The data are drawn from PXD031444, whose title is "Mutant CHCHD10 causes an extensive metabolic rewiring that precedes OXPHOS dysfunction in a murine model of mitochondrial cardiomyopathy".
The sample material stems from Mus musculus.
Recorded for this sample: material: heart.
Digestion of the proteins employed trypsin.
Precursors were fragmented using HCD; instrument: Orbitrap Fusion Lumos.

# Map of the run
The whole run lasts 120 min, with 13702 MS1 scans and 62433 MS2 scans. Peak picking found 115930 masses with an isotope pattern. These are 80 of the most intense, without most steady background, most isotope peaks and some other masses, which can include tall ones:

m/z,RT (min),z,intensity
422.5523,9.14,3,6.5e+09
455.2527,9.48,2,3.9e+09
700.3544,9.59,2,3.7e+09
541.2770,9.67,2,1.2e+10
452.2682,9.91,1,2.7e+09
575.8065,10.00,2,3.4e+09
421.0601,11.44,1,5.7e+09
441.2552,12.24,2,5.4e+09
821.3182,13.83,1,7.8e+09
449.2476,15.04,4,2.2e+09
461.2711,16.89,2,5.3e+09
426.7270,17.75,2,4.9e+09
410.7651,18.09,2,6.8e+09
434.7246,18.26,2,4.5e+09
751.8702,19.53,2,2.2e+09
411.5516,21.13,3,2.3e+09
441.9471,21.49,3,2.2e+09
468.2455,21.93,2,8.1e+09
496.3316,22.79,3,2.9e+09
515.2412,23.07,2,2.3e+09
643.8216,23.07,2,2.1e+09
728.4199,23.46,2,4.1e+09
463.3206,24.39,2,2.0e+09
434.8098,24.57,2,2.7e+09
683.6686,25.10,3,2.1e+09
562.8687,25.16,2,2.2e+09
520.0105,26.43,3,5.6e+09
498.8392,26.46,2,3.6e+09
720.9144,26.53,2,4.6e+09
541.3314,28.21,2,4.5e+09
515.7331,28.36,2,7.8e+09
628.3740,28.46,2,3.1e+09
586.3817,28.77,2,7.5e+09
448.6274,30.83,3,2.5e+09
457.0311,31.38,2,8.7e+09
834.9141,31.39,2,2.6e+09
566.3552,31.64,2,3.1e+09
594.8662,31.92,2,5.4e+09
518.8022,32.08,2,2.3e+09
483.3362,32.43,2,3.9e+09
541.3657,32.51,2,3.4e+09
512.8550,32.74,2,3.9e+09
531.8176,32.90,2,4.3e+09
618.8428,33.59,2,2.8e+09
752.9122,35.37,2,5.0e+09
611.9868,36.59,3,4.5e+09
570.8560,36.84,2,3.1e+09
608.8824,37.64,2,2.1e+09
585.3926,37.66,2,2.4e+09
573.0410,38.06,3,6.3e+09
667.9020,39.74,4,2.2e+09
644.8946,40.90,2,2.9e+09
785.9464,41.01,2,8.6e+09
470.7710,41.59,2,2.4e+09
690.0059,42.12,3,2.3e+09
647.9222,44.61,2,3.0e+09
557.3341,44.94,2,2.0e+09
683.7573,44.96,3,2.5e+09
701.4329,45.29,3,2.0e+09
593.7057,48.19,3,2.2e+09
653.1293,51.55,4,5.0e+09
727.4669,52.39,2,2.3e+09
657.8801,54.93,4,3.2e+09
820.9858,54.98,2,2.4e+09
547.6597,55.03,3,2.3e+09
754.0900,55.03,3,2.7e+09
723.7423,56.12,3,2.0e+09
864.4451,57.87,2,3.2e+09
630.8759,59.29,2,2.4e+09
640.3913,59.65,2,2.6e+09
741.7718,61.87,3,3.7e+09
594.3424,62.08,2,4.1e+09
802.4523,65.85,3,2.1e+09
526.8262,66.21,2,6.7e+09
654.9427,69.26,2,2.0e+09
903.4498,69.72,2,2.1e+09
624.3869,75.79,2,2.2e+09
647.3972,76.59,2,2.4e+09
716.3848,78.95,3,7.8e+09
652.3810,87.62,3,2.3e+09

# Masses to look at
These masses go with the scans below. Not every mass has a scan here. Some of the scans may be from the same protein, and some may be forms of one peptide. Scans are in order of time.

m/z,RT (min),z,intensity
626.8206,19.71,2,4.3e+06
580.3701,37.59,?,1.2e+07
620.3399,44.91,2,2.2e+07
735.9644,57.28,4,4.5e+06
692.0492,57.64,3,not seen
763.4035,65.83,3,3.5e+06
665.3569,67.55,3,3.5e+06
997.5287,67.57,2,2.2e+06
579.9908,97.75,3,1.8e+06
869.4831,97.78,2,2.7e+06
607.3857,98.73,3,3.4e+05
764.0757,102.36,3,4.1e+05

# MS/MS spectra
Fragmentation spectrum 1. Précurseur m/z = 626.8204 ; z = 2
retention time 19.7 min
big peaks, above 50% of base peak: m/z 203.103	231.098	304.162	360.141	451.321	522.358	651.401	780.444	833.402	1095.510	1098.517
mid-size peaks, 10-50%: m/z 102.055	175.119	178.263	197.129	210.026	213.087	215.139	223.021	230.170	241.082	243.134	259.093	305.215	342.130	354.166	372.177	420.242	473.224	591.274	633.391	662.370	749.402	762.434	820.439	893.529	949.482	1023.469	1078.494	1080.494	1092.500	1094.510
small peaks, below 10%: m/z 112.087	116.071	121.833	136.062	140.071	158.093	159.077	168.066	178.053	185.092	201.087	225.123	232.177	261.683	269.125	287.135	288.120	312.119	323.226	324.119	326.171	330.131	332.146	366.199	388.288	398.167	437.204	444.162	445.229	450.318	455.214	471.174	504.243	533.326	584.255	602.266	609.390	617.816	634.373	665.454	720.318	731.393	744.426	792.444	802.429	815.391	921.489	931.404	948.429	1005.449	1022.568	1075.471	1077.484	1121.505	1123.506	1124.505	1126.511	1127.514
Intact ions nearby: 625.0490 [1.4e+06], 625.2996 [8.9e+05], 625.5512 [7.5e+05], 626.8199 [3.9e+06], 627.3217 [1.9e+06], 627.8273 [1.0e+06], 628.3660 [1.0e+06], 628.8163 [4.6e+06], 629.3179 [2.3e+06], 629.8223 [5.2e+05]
Peaks accounted for:
- 175.119: y1 +R
- 304.162: y2 +E
- 504.243: y4 +AE
- 591.274: y5 +S
- 720.318: y6 +E
- 833.402: y7 +L
- 420.242: b1 +[TMTpro]-D
- 533.326: b2 +L
- 662.370: b3 +E
- 749.402: b4 +S
- 820.439: b5 +A
- 949.482: b6 +E
- 158.093: y1-NH3
- 287.135: y2-NH3
- 815.391: y7-H2O
- 731.393: b4-H2O
- 802.429: b5-H2O
- 634.373: a3
- 792.444: a5
- 921.489: a6
- 617.816: parent-H2O²⁺
- 288.120: internal ESA
- 312.119: internal AEE-H2O
- 330.131: internal AEE
- 102.055: E immonium
- 112.087: R-NH3 immonium
- 305.215: tag ion
Rank 1: [TMTpro]-DLESAEER - very high

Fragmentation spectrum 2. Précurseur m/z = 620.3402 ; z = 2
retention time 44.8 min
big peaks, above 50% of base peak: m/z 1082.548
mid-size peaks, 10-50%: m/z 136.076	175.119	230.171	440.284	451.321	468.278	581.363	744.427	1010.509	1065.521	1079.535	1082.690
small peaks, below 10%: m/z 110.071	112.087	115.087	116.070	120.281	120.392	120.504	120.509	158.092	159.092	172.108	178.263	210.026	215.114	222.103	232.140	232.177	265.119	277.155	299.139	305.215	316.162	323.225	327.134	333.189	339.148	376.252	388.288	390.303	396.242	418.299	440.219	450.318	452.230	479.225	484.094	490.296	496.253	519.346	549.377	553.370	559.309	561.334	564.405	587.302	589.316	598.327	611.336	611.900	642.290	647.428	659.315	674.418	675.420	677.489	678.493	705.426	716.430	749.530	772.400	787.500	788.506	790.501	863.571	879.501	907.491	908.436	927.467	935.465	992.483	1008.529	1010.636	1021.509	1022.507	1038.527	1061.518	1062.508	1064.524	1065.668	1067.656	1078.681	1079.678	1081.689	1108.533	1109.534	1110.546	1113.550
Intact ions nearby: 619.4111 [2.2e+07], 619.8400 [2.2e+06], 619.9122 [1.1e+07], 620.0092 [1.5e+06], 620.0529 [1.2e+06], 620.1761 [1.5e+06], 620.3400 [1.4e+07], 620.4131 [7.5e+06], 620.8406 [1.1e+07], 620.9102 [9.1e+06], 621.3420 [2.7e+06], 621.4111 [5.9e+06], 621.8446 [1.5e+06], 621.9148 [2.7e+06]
Peaks accounted for:
- 175.119: y1 +R
- 232.140: y2 +G
- 333.189: y3 +T
- 496.253: y4 +Y
- 659.315: y5 +Y
- 772.400: y6 +L
- 468.278: b1 +[TMTpro]-Y
- 581.363: b2 +L
- 744.427: b3 +Y
- 907.491: b4 +Y
- 1008.529: b5 +T
- 158.092: y1-NH3
- 215.114: y2-NH3
- 316.162: y3-NH3
- 479.225: y4-NH3
- 642.290: y5-NH3
- 440.284: a1
- 553.370: a2
- 716.430: a3
- 611.336: parent-H2O²⁺
- 440.219: internal LYY
- 112.087: R-NH3 immonium
- 136.076: Y immonium
- 305.215: tag ion
Rank 1: [TMTpro]-YLYYTGR - very high

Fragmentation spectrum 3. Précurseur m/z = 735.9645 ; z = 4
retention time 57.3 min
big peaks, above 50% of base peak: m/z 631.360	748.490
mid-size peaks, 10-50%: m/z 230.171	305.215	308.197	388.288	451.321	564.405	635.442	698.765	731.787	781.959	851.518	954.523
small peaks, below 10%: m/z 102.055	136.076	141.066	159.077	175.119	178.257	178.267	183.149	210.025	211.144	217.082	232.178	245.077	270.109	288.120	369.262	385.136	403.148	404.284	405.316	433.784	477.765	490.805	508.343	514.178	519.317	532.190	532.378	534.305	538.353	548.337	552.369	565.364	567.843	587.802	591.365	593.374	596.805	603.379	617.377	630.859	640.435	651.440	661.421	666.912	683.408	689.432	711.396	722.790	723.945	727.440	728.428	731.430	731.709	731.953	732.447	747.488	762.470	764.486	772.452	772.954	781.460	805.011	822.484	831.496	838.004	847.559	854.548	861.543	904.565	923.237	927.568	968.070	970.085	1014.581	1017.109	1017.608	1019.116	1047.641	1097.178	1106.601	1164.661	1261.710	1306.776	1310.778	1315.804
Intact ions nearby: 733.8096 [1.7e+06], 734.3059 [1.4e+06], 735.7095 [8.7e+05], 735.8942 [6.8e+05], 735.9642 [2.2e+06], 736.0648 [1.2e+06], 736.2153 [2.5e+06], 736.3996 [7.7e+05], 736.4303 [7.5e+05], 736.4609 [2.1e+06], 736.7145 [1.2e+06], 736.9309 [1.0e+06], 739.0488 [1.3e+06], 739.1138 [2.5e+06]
Peaks accounted for:
- 451.321: y1 +K[TMTpro]
- 538.353: y2 +S
- 651.440: y3 +L
- 748.490: y4 +P
- 847.559: y5 +V
- 640.435: y6²⁺ +K[TMTpro]
- 805.011: y9²⁺ +ETV
- 854.548: y10²⁺ +V
- 369.262: b1²⁺ +[TMTpro]-K[TMTpro]
- 433.784: b2²⁺ +E
- 490.805: b3²⁺ +N
- 519.317: b4²⁺ +G
- 567.843: b5²⁺ +P
- 617.377: b6²⁺ +V
- 666.912: b7²⁺ +V
- 731.430: b8²⁺ +E
- 781.959: b9²⁺ +T
- 831.496: b10²⁺ +V
- 1047.641: b11²⁺ +K[TMTpro]
- 698.765: b11³⁺
- 1097.178: b12²⁺ +V
- 731.787: b12³⁺
- 772.954: b9-H2O²⁺
- 822.484: b10-H2O²⁺
- 731.709: parent-NH3⁴⁺
- 762.470: internal ETVK[TMTpro]
- 102.055: E immonium
- 305.215: tag ion
- 731.953: parent-NH3⁴⁺ iso1
Rank 1: [TMTpro]-K[TMTpro]ENGPVVETVK[TMTpro]VPLSK[TMTpro] - very high

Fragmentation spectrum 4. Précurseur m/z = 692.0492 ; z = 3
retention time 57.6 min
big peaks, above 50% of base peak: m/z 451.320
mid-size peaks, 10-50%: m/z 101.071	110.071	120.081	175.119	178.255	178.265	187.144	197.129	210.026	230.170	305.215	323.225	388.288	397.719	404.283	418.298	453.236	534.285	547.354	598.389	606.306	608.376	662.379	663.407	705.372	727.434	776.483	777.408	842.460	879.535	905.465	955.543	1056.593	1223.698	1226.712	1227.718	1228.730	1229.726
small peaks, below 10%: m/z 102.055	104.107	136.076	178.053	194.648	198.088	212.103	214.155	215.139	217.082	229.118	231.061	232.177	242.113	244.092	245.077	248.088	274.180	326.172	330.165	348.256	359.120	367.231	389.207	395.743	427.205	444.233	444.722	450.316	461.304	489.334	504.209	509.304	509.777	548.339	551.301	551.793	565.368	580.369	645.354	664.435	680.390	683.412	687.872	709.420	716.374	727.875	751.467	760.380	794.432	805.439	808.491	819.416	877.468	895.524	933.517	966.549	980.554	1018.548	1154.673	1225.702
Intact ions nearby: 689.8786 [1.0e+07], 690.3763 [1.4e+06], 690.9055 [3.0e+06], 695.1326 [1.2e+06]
Peaks accounted for:
- 451.320: y1 +K[TMTpro]
- 598.389: y2 +F
- 727.434: y3 +E
- 842.460: y4 +D
- 955.543: y5 +L
- 1056.593: y6 +T
- 980.554: y11²⁺
- 547.354: b2 +NK[TMTpro]
- 274.180: b2²⁺
- 662.379: b3 +D
- 777.408: b4 +D
- 389.207: b4²⁺
- 905.465: b5 +Q
- 453.236: b5²⁺
- 1018.548: b6 +I
- 509.777: b6²⁺
- 709.420: y3-H2O
- 645.354: b3-NH3
- 760.380: b4-NH3
- 444.233: b5-H2O²⁺
- 444.722: b5-NH3²⁺
- 551.301: b7-H2O²⁺
- 551.793: b7-NH3²⁺
- 877.468: a5
- 330.165: internal TLD
- 359.120: internal DDQ
- 101.071: Q immonium
- 102.055: E immonium
- 120.081: F immonium
- 305.215: tag ion
Rank 1: NK[TMTpro]DDQITLDEFK[TMTpro] - very high

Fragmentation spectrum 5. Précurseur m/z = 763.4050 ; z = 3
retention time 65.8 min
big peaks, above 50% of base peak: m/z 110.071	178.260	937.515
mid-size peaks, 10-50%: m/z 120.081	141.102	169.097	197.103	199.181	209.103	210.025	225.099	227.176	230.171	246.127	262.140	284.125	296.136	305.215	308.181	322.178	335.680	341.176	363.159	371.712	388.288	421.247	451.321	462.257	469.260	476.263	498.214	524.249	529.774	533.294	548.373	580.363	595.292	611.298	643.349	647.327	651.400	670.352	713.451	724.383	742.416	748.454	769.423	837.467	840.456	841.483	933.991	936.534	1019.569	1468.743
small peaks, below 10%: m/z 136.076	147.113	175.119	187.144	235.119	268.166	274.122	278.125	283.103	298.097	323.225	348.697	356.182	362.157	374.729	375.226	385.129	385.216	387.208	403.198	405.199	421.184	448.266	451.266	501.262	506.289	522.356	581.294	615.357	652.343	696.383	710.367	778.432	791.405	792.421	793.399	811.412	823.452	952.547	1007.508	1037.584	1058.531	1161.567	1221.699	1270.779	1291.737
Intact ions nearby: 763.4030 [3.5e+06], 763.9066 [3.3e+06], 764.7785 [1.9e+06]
Peaks accounted for:
- 451.321: y1 +K[TMTpro]
- 580.363: y2 +E
- 651.400: y3 +A
- 748.454: y4 +P
- 374.729: y4²⁺
- 448.266: y5²⁺ +F
- 952.547: y6 +G
- 506.289: b2 +[TMTpro]-NS
- 643.349: b3 +H
- 322.178: b3²⁺
- 742.416: b4 +V
- 371.712: b4²⁺
- 841.483: b5 +V
- 421.247: b5²⁺
- 501.262: b6²⁺ +C[Carbamidomethyl]
- 1058.531: b7 +G
- 529.774: b7²⁺
- 595.292: b8²⁺ +M
- 615.357: a3
- 110.071: H immonium
- 120.081: F immonium
- 305.215: tag ion
Rank 1: [TMTpro]-NSHVVC[Carbamidomethyl]GMFGFPAEK[TMTpro] - high

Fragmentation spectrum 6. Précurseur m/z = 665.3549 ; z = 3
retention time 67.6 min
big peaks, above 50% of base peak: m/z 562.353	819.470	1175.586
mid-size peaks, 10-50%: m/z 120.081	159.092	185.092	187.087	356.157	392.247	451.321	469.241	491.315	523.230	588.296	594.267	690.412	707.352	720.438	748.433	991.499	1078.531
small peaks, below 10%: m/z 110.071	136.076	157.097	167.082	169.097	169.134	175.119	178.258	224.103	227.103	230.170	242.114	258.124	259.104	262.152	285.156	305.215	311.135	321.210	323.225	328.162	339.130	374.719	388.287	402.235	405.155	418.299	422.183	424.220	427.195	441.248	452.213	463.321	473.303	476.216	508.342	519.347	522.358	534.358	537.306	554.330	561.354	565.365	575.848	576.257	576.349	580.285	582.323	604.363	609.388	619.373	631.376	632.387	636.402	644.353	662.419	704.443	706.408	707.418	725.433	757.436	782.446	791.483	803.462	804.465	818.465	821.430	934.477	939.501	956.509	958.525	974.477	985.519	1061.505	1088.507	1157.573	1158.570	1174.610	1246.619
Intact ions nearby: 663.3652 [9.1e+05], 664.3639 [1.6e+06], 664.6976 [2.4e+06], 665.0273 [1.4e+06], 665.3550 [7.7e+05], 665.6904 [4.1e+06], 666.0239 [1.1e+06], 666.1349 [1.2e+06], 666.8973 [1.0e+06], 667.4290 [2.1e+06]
Peaks accounted for:
- 175.119: y1 +R
- 262.152: y2 +S
- 422.183: y3 +C[Carbamidomethyl]
- 523.230: y4 +T
- 594.267: y5 +A
- 707.352: y6 +L
- 934.477: y8 +NL
- 991.499: y9 +G
- 1078.531: y10 +S
- 1175.586: y11 +P
- 588.296: y11²⁺
- 1246.619: y12 +A
- 392.247: b1 +[TMTpro]-S
- 491.315: b2 +V
- 562.353: b3 +A
- 748.433: b4 +W
- 819.470: b5 +A
- 1174.610: b9
- 405.155: y3-NH3
- 576.257: y5-H2O
- 974.477: y9-NH3
- 1061.505: y10-NH3
- 473.303: b2-H2O
- 463.321: a2
- 534.358: a3
- 720.438: a4
- 157.097: internal PS-CO
- 167.082: internal PS-H2O
- 169.097: internal AP
- 185.092: internal PS
- 224.103: internal PSG-H2O
- 242.114: internal PSG
- 258.124: internal AW
- 259.104: internal SGN
- 285.156: internal GNL
- 356.157: internal PSGN
- 469.241: internal PSGNL
- 582.323: internal PSGNLL
- 159.092: W immonium
- 305.215: tag ion
Rank 1: [TMTpro]-SVAWAPSGNLLATC[Carbamidomethyl]SR - very high

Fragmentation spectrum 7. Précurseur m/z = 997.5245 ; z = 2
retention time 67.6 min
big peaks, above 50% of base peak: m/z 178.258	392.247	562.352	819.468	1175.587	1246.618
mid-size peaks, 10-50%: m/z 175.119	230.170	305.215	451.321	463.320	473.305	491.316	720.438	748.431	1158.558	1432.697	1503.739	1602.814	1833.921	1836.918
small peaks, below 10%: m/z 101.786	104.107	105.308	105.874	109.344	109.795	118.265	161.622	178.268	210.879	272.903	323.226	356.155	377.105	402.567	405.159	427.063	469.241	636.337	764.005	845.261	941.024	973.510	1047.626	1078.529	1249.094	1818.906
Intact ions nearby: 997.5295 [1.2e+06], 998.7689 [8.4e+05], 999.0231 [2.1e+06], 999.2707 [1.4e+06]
Same neutral mass as scan 6, in a different charge state and at about the same time. Recurring here: scan 6's b2, b3, b4, b5, y1, y10, y11 and y12.
Peaks accounted for:
- 175.119: y1 +R
- 1078.529: y10
- 1175.587: y11 +P
- 1246.618: y12 +A
- 1432.697: y13 +W
- 1503.739: y14 +A
- 1602.814: y15 +V
- 392.247: b1 +[TMTpro]-S
- 491.316: b2 +V
- 562.352: b3 +A
- 748.431: b4 +W
- 819.468: b5 +A
- 405.159: y3-NH3
- 1158.558: y11-NH3
- 473.305: b2-H2O
- 463.320: a2
- 720.438: a4
- 356.155: internal PSGN
- 469.241: internal PSGNL
- 305.215: tag ion
Rank 1: [TMTpro]-SVAWAPSGNLLATC[Carbamidomethyl]SR - high

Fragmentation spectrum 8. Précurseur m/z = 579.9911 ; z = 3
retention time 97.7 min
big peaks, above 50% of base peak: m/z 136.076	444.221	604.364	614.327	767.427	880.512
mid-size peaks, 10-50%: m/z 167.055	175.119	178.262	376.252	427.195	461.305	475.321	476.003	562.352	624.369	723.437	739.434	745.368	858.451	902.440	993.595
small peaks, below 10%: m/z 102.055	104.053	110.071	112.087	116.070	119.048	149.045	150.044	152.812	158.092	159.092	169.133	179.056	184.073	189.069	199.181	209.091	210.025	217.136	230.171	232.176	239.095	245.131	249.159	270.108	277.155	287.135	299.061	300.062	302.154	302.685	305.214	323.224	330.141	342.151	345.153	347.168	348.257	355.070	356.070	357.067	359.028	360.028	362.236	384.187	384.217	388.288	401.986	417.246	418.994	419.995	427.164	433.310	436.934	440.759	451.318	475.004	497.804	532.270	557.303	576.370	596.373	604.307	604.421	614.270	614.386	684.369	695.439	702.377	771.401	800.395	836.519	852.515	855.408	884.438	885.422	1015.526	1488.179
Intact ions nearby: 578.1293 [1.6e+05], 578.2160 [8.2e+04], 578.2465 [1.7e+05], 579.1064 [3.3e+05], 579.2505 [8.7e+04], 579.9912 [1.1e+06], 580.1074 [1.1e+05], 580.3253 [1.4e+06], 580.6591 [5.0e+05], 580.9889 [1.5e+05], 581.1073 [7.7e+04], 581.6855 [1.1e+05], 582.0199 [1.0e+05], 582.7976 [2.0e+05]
Peaks accounted for:
- 175.119: y1 +R
- 347.168: y3 +GD
- 444.221: y4 +P
- 557.303: y5 +I
- 614.327: y6 +G
- 745.368: y7 +M
- 858.451: y8 +L
- 376.252: b1 +[TMTpro]-A
- 475.321: b2 +V
- 604.364: b3 +E
- 767.427: b4 +Y
- 880.512: b5 +L
- 993.595: b6 +L
- 158.092: y1-NH3
- 330.141: y3-NH3
- 427.195: y4-NH3
- 348.257: a1
- 576.370: a3
- 739.434: a4
- 852.515: a5
- 189.069: internal MG
- 217.136: internal LM-CO
- 245.131: internal LM
- 249.159: internal YL-CO
- 270.108: internal PGD
- 277.155: internal YL
- 302.154: internal LMG
- 102.055: E immonium
- 104.053: M immonium
- 112.087: R-NH3 immonium
- 136.076: Y immonium
- 305.214: tag ion
Rank 1: [TMTpro]-AVEYLLMGIPGDR - very high

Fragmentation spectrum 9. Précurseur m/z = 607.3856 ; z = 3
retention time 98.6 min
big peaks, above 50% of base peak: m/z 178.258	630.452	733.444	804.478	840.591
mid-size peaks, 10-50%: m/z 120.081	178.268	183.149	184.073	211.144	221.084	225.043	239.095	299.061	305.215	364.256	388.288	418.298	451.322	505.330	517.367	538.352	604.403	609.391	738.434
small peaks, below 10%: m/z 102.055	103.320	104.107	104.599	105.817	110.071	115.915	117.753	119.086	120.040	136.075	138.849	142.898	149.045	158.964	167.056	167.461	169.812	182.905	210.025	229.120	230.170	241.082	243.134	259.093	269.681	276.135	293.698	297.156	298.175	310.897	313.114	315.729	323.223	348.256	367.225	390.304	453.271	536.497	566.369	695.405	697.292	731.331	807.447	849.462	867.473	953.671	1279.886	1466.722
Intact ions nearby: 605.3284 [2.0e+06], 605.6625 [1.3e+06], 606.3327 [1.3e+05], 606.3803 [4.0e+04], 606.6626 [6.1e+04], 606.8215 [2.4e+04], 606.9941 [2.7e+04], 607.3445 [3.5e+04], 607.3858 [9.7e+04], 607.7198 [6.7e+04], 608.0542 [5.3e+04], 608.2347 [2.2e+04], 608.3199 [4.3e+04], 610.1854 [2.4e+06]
Peaks accounted for:
- 451.322: y1 +K[TMTpro]
- 538.352: y2 +S
- 269.681: y2²⁺
- 609.391: y3 +A
- 738.434: y4 +E
- 867.473: y5 +E
- 418.298: b1 +[TMTpro]-I
- 517.367: b2 +V
- 630.452: b3 +I
- 840.591: b5 +PL
- 953.671: b6 +I
- 849.462: y5-H2O
- 390.304: a1
- 453.271: internal PLIE
- 102.055: E immonium
- 305.215: tag ion
Rank 1: [TMTpro]-IVIPLIEEASK[TMTpro] - very high

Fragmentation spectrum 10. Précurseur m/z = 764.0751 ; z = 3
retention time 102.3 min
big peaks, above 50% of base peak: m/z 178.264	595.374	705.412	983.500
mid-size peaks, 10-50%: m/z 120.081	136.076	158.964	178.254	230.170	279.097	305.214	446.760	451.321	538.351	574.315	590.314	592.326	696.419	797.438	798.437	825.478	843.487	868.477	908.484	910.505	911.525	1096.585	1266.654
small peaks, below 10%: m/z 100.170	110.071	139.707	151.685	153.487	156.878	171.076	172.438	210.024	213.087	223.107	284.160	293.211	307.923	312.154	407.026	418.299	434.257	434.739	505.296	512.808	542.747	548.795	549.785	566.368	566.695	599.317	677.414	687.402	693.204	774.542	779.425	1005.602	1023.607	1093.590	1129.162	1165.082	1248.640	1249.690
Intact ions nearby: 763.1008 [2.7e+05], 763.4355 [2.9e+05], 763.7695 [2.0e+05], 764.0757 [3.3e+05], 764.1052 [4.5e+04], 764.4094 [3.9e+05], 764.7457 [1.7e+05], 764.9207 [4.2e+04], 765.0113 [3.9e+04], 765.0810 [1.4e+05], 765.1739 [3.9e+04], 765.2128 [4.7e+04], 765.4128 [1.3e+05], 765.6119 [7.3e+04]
Peaks accounted for:
- 451.321: y1 +K[TMTpro]
- 538.351: y2 +S
- 595.374: y3 +G
- 696.419: y4 +T
- 843.487: y5 +F
- 1093.590: y7 +SY
- 434.257: b1 +[TMTpro]-E
- 505.296: b2 +A
- 592.326: b3 +S
- 705.412: b4 +I
- 868.477: b5 +Y
- 983.500: b6 +D
- 1096.585: b7 +L
- 825.478: y5-H2O
- 574.315: b3-H2O
- 687.402: b4-H2O
- 1266.654: b9-H2O
- 677.414: a4
- 279.097: internal YD
- 120.081: F immonium
- 136.076: Y immonium
- 305.214: tag ion
Rank 1: [TMTpro]-EASIYDLTSYFTGSK[TMTpro] - very high

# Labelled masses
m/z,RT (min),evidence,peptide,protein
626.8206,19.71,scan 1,[TMTpro]-DLESAEER,Psmd3
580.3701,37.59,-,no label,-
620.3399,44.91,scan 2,[TMTpro]-YLYYTGR,Psmd3
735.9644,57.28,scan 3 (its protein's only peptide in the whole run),[TMTpro]-K[TMTpro]ENGPVVETVK[TMTpro]VPLSK[TMTpro],Pnpt1 (rests on one peptide)
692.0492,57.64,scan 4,NK[TMTpro]DDQITLDEFK[TMTpro],Vsnl1
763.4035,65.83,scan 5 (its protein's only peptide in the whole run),[TMTpro]-NSHVVC[Carbamidomethyl]GMFGFPAEK[TMTpro],Loxl2 (rests on one peptide)
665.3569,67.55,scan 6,[TMTpro]-SVAWAPSGNLLATC[Carbamidomethyl]SR,Ciao1
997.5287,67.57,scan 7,[TMTpro]-SVAWAPSGNLLATC[Carbamidomethyl]SR,Ciao1
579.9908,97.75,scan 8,[TMTpro]-AVEYLLMGIPGDR,Rad23b
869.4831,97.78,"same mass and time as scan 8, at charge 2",[TMTpro]-AVEYLLMGIPGDR,Rad23b
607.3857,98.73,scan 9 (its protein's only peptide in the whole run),[TMTpro]-IVIPLIEEASK[TMTpro],Pde1a (rests on one peptide)
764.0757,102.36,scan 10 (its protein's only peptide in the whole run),[TMTpro]-EASIYDLTSYFTGSK[TMTpro],Casp8 (rests on one peptide)

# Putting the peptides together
- Scans 1 and 2: 2 peptides of 26S proteasome non-ATPase regulatory subunit 3 (Psmd3, P14685). These scans cover residues 284-290 and 500-507 of its 530 residues.